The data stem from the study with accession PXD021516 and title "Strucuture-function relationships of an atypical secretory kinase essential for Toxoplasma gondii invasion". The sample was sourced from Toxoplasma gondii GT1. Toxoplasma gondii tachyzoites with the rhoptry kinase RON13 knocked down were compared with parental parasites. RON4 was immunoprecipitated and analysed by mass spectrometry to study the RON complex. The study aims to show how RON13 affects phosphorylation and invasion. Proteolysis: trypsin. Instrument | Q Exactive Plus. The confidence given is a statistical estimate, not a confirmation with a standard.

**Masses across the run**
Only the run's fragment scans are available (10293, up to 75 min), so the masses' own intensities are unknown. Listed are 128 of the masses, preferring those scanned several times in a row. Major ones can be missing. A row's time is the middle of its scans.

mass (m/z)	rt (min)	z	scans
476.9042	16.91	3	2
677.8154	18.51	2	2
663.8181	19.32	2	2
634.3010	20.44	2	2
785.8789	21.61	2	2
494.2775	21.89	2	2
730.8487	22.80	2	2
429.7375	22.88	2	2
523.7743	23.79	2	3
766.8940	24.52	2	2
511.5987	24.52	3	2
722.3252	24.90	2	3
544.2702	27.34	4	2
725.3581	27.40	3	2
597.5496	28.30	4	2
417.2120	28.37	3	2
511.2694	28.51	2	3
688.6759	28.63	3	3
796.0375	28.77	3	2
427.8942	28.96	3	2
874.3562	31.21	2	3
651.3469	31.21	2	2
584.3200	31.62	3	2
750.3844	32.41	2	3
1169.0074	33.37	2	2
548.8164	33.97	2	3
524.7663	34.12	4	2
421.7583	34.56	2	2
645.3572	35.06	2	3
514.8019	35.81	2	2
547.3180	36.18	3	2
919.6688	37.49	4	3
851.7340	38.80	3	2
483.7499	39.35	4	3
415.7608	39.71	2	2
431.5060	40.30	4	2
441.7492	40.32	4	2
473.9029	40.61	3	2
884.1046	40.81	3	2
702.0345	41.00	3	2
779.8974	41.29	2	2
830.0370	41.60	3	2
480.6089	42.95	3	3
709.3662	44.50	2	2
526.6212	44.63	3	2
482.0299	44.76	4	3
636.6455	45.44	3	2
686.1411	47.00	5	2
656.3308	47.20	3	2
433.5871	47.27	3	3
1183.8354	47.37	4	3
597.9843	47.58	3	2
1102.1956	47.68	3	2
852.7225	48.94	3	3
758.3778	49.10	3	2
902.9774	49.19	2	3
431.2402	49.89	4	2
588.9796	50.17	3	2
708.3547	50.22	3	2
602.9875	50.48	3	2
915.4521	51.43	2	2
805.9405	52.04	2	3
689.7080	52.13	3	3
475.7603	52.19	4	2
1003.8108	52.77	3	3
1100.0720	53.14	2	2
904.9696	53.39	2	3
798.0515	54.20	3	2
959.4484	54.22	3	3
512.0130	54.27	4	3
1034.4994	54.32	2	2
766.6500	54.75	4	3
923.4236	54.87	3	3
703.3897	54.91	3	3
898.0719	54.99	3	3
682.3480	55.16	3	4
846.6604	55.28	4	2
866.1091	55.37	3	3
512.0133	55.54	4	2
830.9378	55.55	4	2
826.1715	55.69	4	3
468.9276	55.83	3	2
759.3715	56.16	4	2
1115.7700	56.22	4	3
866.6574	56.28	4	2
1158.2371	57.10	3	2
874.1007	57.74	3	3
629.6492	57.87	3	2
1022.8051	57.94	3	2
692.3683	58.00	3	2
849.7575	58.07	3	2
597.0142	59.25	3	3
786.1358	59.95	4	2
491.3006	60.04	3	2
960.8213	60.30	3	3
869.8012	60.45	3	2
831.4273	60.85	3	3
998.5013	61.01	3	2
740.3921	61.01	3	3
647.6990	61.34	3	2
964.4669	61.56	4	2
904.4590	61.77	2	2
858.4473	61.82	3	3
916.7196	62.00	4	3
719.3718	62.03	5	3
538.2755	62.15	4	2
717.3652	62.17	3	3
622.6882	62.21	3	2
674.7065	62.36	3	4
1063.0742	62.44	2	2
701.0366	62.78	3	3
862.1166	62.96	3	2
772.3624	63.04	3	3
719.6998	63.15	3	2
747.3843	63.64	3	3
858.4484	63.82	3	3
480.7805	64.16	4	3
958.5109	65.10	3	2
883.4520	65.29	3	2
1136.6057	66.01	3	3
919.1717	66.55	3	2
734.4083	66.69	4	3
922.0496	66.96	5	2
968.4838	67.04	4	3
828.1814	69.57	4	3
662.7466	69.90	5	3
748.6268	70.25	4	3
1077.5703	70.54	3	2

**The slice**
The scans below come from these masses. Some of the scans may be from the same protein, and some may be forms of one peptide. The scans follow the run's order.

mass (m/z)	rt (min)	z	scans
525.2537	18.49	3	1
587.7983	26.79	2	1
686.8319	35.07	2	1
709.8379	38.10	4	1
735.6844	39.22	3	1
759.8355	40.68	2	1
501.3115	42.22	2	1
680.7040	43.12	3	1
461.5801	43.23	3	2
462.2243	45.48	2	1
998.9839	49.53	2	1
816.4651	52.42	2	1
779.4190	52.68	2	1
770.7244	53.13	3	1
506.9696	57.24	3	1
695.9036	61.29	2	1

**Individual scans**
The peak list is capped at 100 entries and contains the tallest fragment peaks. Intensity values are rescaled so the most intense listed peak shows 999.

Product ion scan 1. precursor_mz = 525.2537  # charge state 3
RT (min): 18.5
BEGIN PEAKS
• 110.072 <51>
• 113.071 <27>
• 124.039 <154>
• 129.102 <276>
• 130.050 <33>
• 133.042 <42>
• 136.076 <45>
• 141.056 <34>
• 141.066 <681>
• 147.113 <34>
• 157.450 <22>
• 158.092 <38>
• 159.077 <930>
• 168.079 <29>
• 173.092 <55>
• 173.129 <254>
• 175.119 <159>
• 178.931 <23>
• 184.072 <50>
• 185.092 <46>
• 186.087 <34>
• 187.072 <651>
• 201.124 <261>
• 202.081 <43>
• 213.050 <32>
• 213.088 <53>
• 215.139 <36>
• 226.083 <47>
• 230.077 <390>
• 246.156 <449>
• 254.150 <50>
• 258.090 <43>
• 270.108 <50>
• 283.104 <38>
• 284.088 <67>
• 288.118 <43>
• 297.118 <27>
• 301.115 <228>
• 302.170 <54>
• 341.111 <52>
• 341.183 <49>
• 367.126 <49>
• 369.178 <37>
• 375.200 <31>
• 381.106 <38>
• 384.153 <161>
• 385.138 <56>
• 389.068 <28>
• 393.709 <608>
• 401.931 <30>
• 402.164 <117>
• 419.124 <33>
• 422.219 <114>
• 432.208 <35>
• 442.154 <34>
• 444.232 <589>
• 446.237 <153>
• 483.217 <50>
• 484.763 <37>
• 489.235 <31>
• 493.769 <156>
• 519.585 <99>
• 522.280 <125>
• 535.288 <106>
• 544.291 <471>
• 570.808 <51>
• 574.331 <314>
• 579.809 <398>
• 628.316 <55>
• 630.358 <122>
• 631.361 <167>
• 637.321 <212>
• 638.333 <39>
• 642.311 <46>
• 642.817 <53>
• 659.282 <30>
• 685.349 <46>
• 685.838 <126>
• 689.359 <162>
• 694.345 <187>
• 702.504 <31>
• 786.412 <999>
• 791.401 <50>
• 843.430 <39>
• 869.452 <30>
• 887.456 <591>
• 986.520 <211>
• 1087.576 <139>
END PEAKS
Explained peaks: y1-NH3 (158.09) | a2 (159.08) | internal-AT (173.09) | internal-TV-CO (173.13) | y1 (175.12) | internal-PD-CO (185.09) | b2 (187.07) | internal-TV (201.12) | internal-ND-CO (202.08) | internal-PD (213.09) | internal-ND (230.08) | y2 (246.16) | internal-DAT-H2O (270.11) | b3-H2O (283.10) | b3-NH3 (284.09) | internal-DAT (288.12) | b3 (301.12) | internal-TVT (302.17) | internal-PDK (341.18) | y3 (375.20) | y7++ (393.71) | internal-NDAT (402.16) | y8++ (444.23) | y4 (446.24) | y9-H2O++ (484.76) | y9++ (493.77) | y10-H2O++ (535.29) | y10++ (544.29) | y11-H2O++ (570.81) | y5 (574.33) | y11++ (579.81) | y12-H2O++ (628.32) | y12++ (637.32) | y13-NH3++ (685.84) | y6 (689.36) | y13++ (694.35) | y7 (786.41) | y8-H2O (869.45) | y8 (887.46) | y9 (986.52) | y10 (1087.58)
Best match: GENDATVTPDKAEAR (very high, 99%)
Source protein: Carbamoylphosphate synthetase (TGGT1_215260, S7UPU1)

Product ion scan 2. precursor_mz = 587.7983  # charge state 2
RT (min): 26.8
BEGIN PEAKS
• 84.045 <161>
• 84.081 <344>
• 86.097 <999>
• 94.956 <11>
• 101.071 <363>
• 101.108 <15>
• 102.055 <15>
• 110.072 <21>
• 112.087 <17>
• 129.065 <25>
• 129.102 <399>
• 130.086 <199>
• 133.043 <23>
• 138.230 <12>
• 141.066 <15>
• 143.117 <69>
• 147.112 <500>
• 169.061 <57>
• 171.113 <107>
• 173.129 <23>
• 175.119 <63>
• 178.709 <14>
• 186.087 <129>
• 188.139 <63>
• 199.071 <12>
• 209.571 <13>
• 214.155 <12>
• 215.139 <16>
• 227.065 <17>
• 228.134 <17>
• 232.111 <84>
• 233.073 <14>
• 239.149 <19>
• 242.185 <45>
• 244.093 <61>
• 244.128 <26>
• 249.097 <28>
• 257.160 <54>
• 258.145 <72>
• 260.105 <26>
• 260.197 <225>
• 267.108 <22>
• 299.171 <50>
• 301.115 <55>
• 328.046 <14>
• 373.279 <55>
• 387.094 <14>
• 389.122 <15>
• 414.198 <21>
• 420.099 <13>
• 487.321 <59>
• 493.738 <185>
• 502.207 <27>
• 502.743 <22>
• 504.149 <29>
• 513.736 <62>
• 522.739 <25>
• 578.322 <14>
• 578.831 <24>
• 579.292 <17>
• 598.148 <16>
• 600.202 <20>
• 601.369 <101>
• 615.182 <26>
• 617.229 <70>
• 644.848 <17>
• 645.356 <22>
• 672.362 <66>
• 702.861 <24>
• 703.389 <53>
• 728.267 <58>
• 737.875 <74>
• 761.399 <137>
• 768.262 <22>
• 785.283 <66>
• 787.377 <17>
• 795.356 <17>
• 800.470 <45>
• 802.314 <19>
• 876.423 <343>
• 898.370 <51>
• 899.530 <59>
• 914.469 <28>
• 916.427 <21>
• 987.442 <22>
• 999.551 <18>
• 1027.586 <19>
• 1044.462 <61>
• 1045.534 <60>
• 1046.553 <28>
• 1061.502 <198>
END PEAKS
Explained peaks: Q-NH3 immonium (84.05) | K-NH3 immonium (84.08) | L/I immonium (86.10) | Q immonium (101.07) | K immonium (101.11) | y1-H2O (129.10) | y1-NH3 (130.09) | C(cam) immonium (133.04) | a2 (143.12) | y1 (147.11) | b2 (171.11) | internal-GQ (186.09) | internal-NI (228.13) | y2-H2O (242.19) | internal-QD (244.09) | y2 (260.20) | b3 (299.17) | internal-GQD (301.12) | y3 (373.28) | internal-C(+57.02)NN (389.12) | b4 (414.20) | y4 (487.32) | y8-H2O++ (493.74) | internal-C(+57.02)NNI (502.21) | y8++ (502.74) | internal-DC(+57.02)NN (504.15) | y9-NH3++ (522.74) | y5 (601.37) | y6 (761.40) | b7-NH3 (785.28) | b7 (802.31) | y7 (876.42) | b8-NH3 (898.37) | y9 (1061.50)
Best match: LGQDC(+57.02)NNIIK (very high, 99%)
Source protein: Heat shock protein HSP29 (TGGT1_289600, A0A125YQI3)

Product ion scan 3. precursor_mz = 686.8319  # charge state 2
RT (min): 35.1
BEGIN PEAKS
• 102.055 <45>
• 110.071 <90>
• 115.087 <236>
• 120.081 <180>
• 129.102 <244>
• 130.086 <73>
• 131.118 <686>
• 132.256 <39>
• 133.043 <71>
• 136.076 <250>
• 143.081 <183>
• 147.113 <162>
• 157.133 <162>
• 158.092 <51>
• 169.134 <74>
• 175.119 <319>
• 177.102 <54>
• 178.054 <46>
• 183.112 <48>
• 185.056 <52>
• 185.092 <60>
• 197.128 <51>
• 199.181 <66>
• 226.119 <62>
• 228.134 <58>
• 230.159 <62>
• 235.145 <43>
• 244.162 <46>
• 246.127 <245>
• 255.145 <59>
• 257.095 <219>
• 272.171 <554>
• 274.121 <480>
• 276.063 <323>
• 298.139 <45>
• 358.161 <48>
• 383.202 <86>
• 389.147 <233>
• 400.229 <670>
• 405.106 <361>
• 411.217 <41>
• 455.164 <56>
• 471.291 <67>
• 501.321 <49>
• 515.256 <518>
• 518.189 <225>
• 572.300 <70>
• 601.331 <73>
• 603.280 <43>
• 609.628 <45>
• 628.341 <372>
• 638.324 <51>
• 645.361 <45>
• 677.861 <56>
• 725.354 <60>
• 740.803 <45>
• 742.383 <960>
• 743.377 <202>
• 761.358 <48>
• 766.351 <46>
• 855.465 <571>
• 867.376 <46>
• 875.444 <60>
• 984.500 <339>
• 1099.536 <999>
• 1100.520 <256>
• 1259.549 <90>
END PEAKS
Explained peaks: E immonium (102.06) | C(cam) immonium (133.04) | y1-NH3 (158.09) | y1 (175.12) | internal-QP (226.12) | internal-LN (228.13) | a2 (246.13) | y2-NH3 (255.15) | y2 (272.17) | b2 (274.12) | internal-C(+57.02)D (276.06) | internal-DEL (358.16) | y3-NH3 (383.20) | b3 (389.15) | y3 (400.23) | internal-C(+57.02)DE (405.11) | y4 (515.26) | b4 (518.19) | y5 (628.34) | y6-NH3 (725.35) | y6 (742.38) | y7 (855.47) | y8 (984.50) | y9 (1099.54)
Best match: LC(+57.02)DELNIDQPR (very high, 99%)
Source protein: Carbamoylphosphate synthetase (TGGT1_215260, S7UPU1)

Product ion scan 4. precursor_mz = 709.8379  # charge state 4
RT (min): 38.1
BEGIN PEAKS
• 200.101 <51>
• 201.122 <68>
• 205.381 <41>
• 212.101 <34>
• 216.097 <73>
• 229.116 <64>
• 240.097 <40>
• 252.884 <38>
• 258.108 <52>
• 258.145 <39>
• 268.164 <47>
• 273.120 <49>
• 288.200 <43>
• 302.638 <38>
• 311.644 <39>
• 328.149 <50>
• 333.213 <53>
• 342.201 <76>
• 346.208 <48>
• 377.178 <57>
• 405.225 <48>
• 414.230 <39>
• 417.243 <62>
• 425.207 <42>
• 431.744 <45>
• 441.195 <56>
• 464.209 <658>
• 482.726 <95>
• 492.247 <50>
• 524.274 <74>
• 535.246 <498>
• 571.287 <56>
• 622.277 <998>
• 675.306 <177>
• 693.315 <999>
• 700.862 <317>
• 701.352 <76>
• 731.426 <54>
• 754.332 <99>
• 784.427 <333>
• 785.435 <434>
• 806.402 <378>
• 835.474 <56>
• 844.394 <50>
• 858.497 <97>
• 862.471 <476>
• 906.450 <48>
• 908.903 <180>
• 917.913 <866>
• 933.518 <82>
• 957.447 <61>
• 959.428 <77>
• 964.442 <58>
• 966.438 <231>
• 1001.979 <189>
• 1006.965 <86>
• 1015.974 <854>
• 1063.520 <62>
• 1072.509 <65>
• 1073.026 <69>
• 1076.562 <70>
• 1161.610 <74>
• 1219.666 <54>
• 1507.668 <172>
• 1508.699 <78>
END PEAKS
Explained peaks: b3 (268.16) | y2-NH3 (273.12) | y6-H2O++ (302.64) | y6++ (311.64) | internal-PTE (328.15) | y3 (377.18) | b4 (405.23) | b9++ (425.21) | y4 (464.21) | b10++ (482.73) | y5 (535.25) | y6 (622.28) | y7-H2O (675.31) | y7 (693.32) | b14++ (754.33) | y8 (806.40) | b16-H2O++ (844.39) | b17-H2O++ (908.90) | b17++ (917.91) | b18-H2O++ (957.45) | b10 (964.44) | b18++ (966.44) | b19-H2O++ (1006.97) | b19++ (1015.97) | b11 (1063.52) | b20++ (1072.51) | b14 (1507.67)
Best match: LPGHSGSVNDVC(+57.02)FHPTEPVIASASSDR (very high, 99%)
Source protein: U5 snRNP-specific protein (TGGT1_310860, S7W8Z8)

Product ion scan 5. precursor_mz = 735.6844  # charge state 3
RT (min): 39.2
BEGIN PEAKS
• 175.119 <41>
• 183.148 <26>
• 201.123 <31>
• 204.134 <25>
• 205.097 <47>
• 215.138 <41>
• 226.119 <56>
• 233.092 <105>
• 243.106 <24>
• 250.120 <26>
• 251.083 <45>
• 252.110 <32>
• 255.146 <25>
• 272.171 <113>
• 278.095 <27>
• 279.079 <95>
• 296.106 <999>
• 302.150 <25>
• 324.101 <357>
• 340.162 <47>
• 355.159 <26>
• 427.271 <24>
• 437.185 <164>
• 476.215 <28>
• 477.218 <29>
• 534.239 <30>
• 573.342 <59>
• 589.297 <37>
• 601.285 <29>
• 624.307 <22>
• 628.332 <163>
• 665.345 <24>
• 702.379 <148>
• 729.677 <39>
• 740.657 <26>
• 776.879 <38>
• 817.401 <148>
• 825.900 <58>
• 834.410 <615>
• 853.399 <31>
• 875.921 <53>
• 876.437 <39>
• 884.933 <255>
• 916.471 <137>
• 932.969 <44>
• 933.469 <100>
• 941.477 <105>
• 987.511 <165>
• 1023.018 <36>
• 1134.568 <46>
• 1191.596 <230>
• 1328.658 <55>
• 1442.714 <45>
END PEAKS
Explained peaks: y1 (175.12) | internal-GF (205.10) | internal-IT (215.14) | internal-PQ (226.12) | internal-NH (252.11) | y2-NH3 (255.15) | y2 (272.17) | a2 (296.11) | b2 (324.10) | internal-PQN (340.16) | b3 (437.19) | internal-PQNH (477.22) | internal-PQNHG (534.24) | y6 (702.38) | precursor-H2O+++ (729.68) | y14-H2O++ (776.88) | y7 (817.40) | y15-NH3++ (825.90) | y15++ (834.41) | y16-H2O++ (875.92) | y16++ (884.93) | y8 (916.47) | y17-NH3++ (932.97) | y17++ (941.48) | y9 (987.51) | y10 (1134.57) | y11 (1191.60) | y12 (1328.66) | y13 (1442.71)
Best match: C(+57.02)YITPQNHGFAVDESTLPR (very high, 99%)
Source protein: Carbamoylphosphate synthetase (TGGT1_215260, S7UPU1)

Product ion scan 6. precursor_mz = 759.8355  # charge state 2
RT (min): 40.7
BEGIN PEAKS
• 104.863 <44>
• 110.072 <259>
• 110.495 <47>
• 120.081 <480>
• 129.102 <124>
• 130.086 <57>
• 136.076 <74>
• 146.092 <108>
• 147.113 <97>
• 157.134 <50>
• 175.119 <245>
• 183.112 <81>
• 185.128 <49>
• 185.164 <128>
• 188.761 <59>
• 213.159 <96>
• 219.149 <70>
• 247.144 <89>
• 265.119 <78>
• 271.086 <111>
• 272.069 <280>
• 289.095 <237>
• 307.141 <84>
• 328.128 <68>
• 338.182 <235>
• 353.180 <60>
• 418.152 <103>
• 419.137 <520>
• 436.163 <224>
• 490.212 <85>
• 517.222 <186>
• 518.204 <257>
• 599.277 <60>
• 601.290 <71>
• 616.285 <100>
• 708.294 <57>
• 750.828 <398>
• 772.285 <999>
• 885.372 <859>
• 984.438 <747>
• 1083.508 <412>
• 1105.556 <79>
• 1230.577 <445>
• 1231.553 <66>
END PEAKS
Explained peaks: F immonium (120.08) | Y immonium (136.08) | y1 (175.12) | internal-VL-CO (185.16) | internal-VL (213.16) | internal-FV-CO (219.15) | internal-FV (247.14) | b2-H2O (271.09) | b2-NH3 (272.07) | b2 (289.10) | y2 (338.18) | b3-H2O (418.15) | b3-NH3 (419.14) | b3 (436.16) | b4-H2O (517.22) | b4-NH3 (518.20) | b5-H2O (616.29) | precursor-H2O++ (750.83) | y6 (772.29) | y7 (885.37) | y8 (984.44) | y9 (1083.51) | y10 (1230.58)
Best match: QC(+57.02)FVVLGC(+57.02)GC(+57.02)YR (very high, 99%)
Source protein: Carbamoylphosphate synthetase (TGGT1_215260, S7UPU1)

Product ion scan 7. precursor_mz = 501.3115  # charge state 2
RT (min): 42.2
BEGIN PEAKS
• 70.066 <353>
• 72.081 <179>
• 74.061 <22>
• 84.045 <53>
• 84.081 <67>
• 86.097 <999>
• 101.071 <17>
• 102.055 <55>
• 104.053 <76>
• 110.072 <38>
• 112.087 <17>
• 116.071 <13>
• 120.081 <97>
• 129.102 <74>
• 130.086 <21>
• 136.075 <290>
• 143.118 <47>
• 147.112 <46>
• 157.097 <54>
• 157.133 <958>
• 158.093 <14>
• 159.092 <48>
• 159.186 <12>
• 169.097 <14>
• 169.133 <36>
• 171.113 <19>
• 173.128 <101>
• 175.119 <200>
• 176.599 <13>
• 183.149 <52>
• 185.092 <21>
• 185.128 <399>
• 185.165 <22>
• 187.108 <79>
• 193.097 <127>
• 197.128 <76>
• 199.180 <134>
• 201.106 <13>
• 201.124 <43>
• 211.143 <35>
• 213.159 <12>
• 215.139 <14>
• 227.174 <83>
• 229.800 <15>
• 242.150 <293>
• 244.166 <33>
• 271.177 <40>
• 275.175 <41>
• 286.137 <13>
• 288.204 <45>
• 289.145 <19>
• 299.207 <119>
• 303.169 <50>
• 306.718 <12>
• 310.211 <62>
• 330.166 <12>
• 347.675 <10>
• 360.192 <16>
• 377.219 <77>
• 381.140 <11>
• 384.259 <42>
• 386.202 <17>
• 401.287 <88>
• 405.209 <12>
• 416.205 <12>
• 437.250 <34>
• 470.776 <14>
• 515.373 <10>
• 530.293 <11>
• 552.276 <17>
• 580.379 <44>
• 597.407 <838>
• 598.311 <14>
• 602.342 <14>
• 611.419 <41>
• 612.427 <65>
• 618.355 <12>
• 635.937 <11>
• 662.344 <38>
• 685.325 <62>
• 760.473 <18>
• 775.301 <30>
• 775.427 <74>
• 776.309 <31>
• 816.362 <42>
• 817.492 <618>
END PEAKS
Explained peaks: P immonium (70.07) | V immonium (72.08) | L/I immonium (86.10) | R-NH3 immonium (112.09) | Y immonium (136.08) | internal-IG-CO (143.12) | a2 (157.13) | y1-NH3 (158.09) | internal-PV-CO (169.13) | internal-IG (171.11) | y1 (175.12) | b2 (185.13) | internal-VL-CO (185.17) | internal-PV (197.13) | internal-LI-CO (199.18) | internal-VL (213.16) | internal-LI (227.17) | b3 (242.15) | y2-NH3 (271.18) | y2 (288.20) | y5++ (299.21) | internal-PVL (310.21) | internal-YPV (360.19) | a4 (377.22) | y3-NH3 (384.26) | y3 (401.29) | b4 (405.21) | y5-NH3 (580.38) | y5 (597.41) | y6 (760.47) | y7 (817.49)
Best match: AIGYPVLIR (very high, 99%)
Source protein: Carbamoylphosphate synthetase (TGGT1_215260, S7UPU1)

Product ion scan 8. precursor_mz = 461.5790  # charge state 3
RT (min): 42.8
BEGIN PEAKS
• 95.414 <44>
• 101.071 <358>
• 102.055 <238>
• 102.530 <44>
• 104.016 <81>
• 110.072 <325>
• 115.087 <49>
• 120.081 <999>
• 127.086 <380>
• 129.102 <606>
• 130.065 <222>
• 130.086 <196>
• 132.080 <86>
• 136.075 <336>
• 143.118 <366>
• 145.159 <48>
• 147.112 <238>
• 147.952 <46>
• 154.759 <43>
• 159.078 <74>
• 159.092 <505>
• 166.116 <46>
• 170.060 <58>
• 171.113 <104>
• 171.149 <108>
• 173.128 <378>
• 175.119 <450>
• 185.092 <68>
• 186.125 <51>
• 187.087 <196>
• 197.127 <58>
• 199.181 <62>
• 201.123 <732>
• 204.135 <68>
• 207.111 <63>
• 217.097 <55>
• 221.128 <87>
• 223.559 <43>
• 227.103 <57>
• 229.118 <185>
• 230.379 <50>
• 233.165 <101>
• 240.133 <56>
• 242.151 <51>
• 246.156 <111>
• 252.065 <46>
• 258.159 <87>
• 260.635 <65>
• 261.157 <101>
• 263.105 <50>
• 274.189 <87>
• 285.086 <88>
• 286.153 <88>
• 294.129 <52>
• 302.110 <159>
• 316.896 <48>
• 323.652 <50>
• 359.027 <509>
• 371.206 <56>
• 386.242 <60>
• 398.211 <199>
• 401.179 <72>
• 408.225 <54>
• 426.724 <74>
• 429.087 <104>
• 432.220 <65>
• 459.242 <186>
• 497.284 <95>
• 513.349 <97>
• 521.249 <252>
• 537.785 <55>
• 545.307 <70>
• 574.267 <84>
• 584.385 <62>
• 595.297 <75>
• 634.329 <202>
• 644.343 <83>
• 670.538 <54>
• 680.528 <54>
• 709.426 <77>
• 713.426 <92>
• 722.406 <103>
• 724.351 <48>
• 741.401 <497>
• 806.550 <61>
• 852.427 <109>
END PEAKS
Explained peaks: Q immonium (101.07) | H immonium (110.07) | F immonium (120.08) | y1-H2O (129.10) | y1-NH3 (130.09) | y1 (147.11) | W immonium (159.09) | y2-H2O (186.13) | y2 (204.14) | a2 (258.16) | y3 (261.16) | b2 (286.15) | y7++ (371.21) | y4 (398.21) | b3 (401.18) | y8-NH3++ (426.72) | y5 (497.28) | internal-PFVHGG (595.30) | y6 (644.34) | y7 (741.40) | y8-NH3 (852.43)
Best match: VWDIQPFVHGGK (very high, 99%)
Source protein: U5 snRNP-specific protein (TGGT1_310860, S7W8Z8)

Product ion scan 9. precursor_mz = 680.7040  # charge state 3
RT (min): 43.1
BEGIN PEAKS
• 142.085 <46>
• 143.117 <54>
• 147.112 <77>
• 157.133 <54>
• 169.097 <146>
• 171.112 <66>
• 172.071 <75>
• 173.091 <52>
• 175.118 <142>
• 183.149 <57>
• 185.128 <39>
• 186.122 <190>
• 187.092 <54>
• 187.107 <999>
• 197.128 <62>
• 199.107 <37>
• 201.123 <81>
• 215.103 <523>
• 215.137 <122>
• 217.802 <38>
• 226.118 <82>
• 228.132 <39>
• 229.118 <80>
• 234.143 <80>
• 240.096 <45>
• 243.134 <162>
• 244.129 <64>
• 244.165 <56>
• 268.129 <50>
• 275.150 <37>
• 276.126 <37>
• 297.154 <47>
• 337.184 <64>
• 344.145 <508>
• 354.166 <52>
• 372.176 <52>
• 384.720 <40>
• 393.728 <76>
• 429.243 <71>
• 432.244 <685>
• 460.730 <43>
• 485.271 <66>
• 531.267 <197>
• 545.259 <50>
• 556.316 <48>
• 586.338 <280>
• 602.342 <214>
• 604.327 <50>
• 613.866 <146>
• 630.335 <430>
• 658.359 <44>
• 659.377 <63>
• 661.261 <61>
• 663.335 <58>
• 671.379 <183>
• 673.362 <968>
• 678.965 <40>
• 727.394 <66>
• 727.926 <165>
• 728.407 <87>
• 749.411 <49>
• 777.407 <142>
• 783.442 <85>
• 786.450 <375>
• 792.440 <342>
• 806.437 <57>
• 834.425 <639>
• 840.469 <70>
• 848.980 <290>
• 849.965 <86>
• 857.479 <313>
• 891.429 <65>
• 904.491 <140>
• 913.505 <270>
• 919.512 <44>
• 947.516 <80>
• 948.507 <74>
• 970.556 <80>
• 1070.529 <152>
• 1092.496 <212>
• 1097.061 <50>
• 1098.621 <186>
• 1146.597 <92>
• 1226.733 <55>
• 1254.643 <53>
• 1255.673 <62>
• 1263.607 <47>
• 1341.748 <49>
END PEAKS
Explained peaks: y1 (147.11) | internal-AL-CO (157.13) | internal-AL (185.13) | internal-KG (186.12) | a2 (187.11) | internal-IS (201.12) | b2 (215.10) | internal-EI-CO (215.14) | internal-VE (229.12) | internal-EI (243.13) | internal-DK (244.13) | y2 (244.17) | y6++ (337.18) | b3 (344.15) | internal-EIE-H2O (354.17) | internal-EIE (372.18) | y7-H2O++ (384.72) | y7++ (393.73) | y8++ (429.24) | y5 (586.34) | y12++ (613.87) | y13++ (671.38) | y6 (673.36) | y14++ (727.93) | y15-H2O++ (783.44) | y7 (786.45) | y15++ (792.44) | y8-NH3 (840.47) | y16++ (848.98) | y8 (857.48) | y17-H2O++ (904.49) | y17++ (913.51) | b18++ (947.52) | y9 (970.56) | b10 (1070.53) | y11 (1098.62) | y12 (1226.73) | b12 (1254.64) | y13 (1341.75)
Best match: DVEIELDKGALAISGERPK (very high, 99%)
Source protein: Heat shock protein HSP29 (TGGT1_289600, A0A125YQI3)

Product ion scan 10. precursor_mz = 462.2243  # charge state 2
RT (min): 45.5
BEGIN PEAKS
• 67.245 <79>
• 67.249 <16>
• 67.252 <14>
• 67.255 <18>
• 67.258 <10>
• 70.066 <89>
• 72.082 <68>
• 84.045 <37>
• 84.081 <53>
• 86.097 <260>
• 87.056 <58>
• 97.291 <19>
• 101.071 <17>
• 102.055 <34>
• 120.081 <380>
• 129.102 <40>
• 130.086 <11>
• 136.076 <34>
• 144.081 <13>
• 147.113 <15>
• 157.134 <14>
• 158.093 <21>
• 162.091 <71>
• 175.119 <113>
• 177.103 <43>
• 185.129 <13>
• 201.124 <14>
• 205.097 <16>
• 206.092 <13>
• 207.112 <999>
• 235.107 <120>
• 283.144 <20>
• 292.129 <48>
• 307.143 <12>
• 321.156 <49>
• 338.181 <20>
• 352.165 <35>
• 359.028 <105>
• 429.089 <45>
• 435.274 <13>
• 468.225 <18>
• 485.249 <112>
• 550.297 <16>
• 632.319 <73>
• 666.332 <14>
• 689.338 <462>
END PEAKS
Explained peaks: F immonium (120.08) | Y immonium (136.08) | y1-NH3 (158.09) | y1 (175.12) | internal-FG-CO (177.10) | internal-FG (205.10) | a2 (207.11) | b2 (235.11) | b3 (292.13) | y2-NH3 (321.16) | y2 (338.18) | internal-FGF (352.17) | y3-NH3 (468.23) | y3 (485.25) | y4 (632.32) | y5 (689.34)
Best match: SFGFFYR (very high, 99%)
Source protein: Heat shock protein HSP29 (TGGT1_289600, A0A125YQI3)

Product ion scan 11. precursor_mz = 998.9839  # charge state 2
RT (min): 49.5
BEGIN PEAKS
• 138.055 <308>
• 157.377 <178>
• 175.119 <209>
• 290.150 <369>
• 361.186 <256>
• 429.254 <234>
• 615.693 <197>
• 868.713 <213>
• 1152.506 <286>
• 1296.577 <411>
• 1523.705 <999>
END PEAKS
Explained peaks: y1 (175.12) | b3 (290.15) | b4 (361.19) | y10 (1152.51) | y12 (1296.58) | y15 (1523.71)
Best match: AAFALGGLGSGFAEDEETVR (high, 90%)
Source protein: Carbamoylphosphate synthetase (TGGT1_215260, S7UPU1)

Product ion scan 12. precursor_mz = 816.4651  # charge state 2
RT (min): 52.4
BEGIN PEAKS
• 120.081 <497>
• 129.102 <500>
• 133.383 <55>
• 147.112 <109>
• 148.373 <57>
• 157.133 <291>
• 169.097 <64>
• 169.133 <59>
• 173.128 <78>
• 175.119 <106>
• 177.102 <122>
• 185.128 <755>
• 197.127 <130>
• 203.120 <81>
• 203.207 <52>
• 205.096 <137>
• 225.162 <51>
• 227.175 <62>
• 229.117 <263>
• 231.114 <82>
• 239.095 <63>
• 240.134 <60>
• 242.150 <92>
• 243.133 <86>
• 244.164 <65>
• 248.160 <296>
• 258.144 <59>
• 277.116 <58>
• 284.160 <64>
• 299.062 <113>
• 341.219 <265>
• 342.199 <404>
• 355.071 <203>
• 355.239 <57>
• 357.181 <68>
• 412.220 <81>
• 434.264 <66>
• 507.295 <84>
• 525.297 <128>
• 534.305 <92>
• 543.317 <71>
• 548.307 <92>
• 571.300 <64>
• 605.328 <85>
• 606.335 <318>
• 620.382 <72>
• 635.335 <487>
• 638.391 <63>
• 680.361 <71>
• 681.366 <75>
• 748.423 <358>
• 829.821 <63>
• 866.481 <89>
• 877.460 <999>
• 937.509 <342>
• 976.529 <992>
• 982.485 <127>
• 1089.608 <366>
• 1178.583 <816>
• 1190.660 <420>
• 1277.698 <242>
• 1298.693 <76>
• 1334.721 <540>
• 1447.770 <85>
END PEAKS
Explained peaks: y1-H2O (129.10) | y1 (147.11) | a2 (157.13) | b2 (185.13) | internal-VE (229.12) | internal-LGS-H2O (240.13) | internal-ALG (242.15) | internal-EL (243.13) | y2 (248.16) | internal-LGS (258.14) | b4 (355.24) | y4 (434.26) | b6-H2O (525.30) | b6 (543.32) | y5 (548.31) | y6 (635.34) | b7-H2O (638.39) | y7 (748.42) | y8 (877.46) | y9 (976.53) | y10 (1089.61) | y11 (1190.66) | y12 (1277.70) | y13 (1334.72)
Best match: LALGSTLVELSNSVTK (very high, 99%)
Source protein: Carbamoylphosphate synthetase (TGGT1_215260, S7UPU1)

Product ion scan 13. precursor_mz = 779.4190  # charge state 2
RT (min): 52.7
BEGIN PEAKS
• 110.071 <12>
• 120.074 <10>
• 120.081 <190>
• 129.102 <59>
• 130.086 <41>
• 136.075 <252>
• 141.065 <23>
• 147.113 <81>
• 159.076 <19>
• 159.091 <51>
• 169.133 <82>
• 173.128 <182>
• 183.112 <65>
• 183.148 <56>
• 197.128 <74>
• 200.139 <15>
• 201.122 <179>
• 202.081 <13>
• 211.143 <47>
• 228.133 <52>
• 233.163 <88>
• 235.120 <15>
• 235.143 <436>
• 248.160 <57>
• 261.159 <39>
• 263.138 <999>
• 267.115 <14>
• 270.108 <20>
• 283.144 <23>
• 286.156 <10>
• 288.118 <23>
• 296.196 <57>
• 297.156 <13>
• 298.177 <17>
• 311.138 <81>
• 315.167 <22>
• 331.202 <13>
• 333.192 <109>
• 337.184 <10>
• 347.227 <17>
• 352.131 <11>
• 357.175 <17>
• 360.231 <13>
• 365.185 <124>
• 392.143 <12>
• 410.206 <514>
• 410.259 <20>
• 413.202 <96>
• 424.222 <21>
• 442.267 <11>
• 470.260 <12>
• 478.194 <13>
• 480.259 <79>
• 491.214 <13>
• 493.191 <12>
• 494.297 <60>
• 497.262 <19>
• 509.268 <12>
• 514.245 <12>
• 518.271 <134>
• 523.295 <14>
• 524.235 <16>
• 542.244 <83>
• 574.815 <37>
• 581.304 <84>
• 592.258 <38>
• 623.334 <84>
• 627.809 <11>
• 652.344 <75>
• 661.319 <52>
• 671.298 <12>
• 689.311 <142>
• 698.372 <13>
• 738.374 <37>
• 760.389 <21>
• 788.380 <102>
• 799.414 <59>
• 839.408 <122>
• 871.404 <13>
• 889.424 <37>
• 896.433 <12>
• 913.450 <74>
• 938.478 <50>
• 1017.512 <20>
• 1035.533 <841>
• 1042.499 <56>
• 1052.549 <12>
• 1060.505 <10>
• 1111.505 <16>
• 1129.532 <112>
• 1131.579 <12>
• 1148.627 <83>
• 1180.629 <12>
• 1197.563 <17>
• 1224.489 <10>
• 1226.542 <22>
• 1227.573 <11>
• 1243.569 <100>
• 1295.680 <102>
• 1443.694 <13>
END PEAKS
Explained peaks: F immonium (120.08) | y1-H2O (129.10) | y1-NH3 (130.09) | Y immonium (136.08) | y1 (147.11) | internal-PV-CO (169.13) | internal-VT-CO (173.13) | internal-VT-H2O (183.11) | internal-LP-CO (183.15) | internal-PV (197.13) | internal-VT (201.12) | internal-LP (211.14) | internal-FL-CO (233.16) | a2 (235.14) | y2 (248.16) | internal-FL (261.16) | b2 (263.14) | internal-YF-CO (283.14) | internal-PVT (298.18) | internal-YF (311.14) | y3 (347.23) | internal-DEF (392.14) | b3 (410.21) | internal-PVTD (413.20) | internal-YFL (424.22) | internal-DEFV (491.21) | internal-TDEF (493.19) | y4 (494.30) | y9-H2O++ (509.27) | y9++ (518.27) | b4 (523.30) | internal-PVTDE (542.24) | y10++ (574.82) | y5 (623.33) | internal-PVTDEF (689.31) | y6 (738.37) | y7 (839.41) | y8 (938.48) | y9-H2O (1017.51) | y9 (1035.53) | y10-NH3 (1131.58) | y10 (1148.63) | y11 (1295.68)
Best match: VYFLPVTDEFVTK (high, 90%)
Source protein: Carbamoylphosphate synthetase (TGGT1_215260, S7UPU1)

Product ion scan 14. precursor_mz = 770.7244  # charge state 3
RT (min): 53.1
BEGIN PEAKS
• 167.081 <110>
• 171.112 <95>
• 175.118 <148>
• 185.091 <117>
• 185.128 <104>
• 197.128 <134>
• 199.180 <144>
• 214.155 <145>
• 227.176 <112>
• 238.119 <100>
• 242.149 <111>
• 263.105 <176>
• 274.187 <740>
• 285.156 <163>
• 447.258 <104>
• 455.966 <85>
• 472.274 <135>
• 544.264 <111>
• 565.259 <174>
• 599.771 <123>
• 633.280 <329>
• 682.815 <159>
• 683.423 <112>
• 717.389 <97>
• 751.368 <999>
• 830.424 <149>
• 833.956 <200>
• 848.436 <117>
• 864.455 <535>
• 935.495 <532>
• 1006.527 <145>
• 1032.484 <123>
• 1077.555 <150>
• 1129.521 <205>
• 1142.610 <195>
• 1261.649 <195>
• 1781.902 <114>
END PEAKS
Explained peaks: internal-SP-H2O (167.08) | y1 (175.12) | internal-SP (185.09) | internal-IA (185.13) | a2 (214.16) | b2 (242.15) | y2 (274.19) | b6 (717.39) | y6 (751.37) | b7-H2O (830.42) | b7 (848.44) | y7 (864.46) | y8 (935.50) | y9 (1006.53) | b9-NH3 (1032.48) | y10 (1077.56) | b10-NH3 (1129.52) | y12 (1261.65)
Best match: QIAQYLMNSPSAAALSQFDVR (very high, 99%)
Source protein: Carbamoylphosphate synthetase (TGGT1_215260, S7UPU1)

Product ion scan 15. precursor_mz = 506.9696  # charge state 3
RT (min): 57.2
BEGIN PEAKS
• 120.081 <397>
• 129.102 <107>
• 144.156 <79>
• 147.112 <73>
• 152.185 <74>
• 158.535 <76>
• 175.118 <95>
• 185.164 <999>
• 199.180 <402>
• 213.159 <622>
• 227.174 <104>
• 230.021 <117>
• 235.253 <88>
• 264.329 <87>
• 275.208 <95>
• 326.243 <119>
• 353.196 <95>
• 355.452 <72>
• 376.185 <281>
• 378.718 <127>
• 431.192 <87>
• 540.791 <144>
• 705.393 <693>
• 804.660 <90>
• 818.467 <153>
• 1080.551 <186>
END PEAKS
Explained peaks: F immonium (120.08) | y1-H2O (129.10) | y1 (147.11) | a2 (185.16) | internal-LL-CO (199.18) | b2 (213.16) | internal-LL (227.17) | y2 (275.21) | b3 (326.24) | y6++ (353.20) | internal-LFD (376.19) | internal-PGFE (431.19) | y9++ (540.79) | y6 (705.39) | y7 (818.47) | y9 (1080.55)
Best match: LVLLFDLPGFEKK (very high, 99%)
Source protein: Heat shock protein HSP29 (TGGT1_289600, A0A125YQI3)

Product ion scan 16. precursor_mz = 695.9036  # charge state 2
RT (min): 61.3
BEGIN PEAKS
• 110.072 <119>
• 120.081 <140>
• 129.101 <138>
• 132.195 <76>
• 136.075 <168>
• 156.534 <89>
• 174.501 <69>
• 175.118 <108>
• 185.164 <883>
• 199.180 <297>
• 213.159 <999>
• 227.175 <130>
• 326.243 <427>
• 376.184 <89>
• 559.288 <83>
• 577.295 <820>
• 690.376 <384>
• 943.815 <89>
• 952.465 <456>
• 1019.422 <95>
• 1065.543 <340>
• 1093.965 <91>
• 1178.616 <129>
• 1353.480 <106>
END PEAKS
Compared with scan 15, this peptide measures about 128.09 Da lighter. Shared peaks include that scan's b2 and b3. Shifted by that mass: scan 15's y6 to 577.30 (y5 here), y7 to 690.38 (y6 here), y9 to 952.47 (y8 here).
Explained peaks: F immonium (120.08) | y1-H2O (129.10) | a2 (185.16) | internal-LL-CO (199.18) | b2 (213.16) | internal-LL (227.18) | b3 (326.24) | internal-LFD (376.18) | y5-H2O (559.29) | y5 (577.30) | y6 (690.38) | y8 (952.47) | y9 (1065.54) | y10 (1178.62)
Best match: LVLLFDLPGFEK (high, 90%)
Source protein: Heat shock protein HSP29 (TGGT1_289600, A0A125YQI3)

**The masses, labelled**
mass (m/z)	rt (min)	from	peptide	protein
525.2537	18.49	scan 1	GENDATVTPDKAEAR	Carbamoylphosphate synthetase (S7UPU1)
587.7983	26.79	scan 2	LGQDC(+57.02)NNIIK	Heat shock protein HSP29 (A0A125YQI3)
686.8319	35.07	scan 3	LC(+57.02)DELNIDQPR	Carbamoylphosphate synthetase (S7UPU1)
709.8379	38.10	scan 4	LPGHSGSVNDVC(+57.02)FHPTEPVIASASSDR	U5 snRNP-specific protein (S7W8Z8)
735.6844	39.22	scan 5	C(+57.02)YITPQNHGFAVDESTLPR	Carbamoylphosphate synthetase (S7UPU1)
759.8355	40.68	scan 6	QC(+57.02)FVVLGC(+57.02)GC(+57.02)YR	Carbamoylphosphate synthetase (S7UPU1)
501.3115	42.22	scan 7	AIGYPVLIR	Carbamoylphosphate synthetase (S7UPU1)
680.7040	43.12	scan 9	DVEIELDKGALAISGERPK	Heat shock protein HSP29 (A0A125YQI3)
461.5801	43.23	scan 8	VWDIQPFVHGGK	U5 snRNP-specific protein (S7W8Z8)
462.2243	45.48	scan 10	SFGFFYR	Heat shock protein HSP29 (A0A125YQI3)
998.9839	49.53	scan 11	AAFALGGLGSGFAEDEETVR	Carbamoylphosphate synthetase (S7UPU1)
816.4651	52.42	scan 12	LALGSTLVELSNSVTK	Carbamoylphosphate synthetase (S7UPU1)
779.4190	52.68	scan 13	VYFLPVTDEFVTK	Carbamoylphosphate synthetase (S7UPU1)
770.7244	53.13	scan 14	QIAQYLMNSPSAAALSQFDVR	Carbamoylphosphate synthetase (S7UPU1)
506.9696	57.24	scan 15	LVLLFDLPGFEKK	Heat shock protein HSP29 (A0A125YQI3)
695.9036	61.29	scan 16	LVLLFDLPGFEK	Heat shock protein HSP29 (A0A125YQI3)

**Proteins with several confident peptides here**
- Scans 1, 3, 5, 6, 7, 11, 12, 13 and 14: 9 peptides of Carbamoylphosphate synthetase (TGGT1_215260, S7UPU1). These scans cover residues 206-220, 393-411, 539-551, 636-664, 798-813, 1007-1027, 1127-1138 and 1248-1258 of its 1699 residues.
- Scans 2, 9, 10, 15 and 16: 5 peptides of Heat shock protein HSP29 (TGGT1_289600, A0A125YQI3). These scans cover residues 175-206, 212-221 and 224-230 of its 272 residues.
- Scans 4 and 8: 2 peptides of U5 snRNP-specific protein (TGGT1_310860, S7W8Z8). These scans cover residues 259-270 and 333-359 of its 367 residues.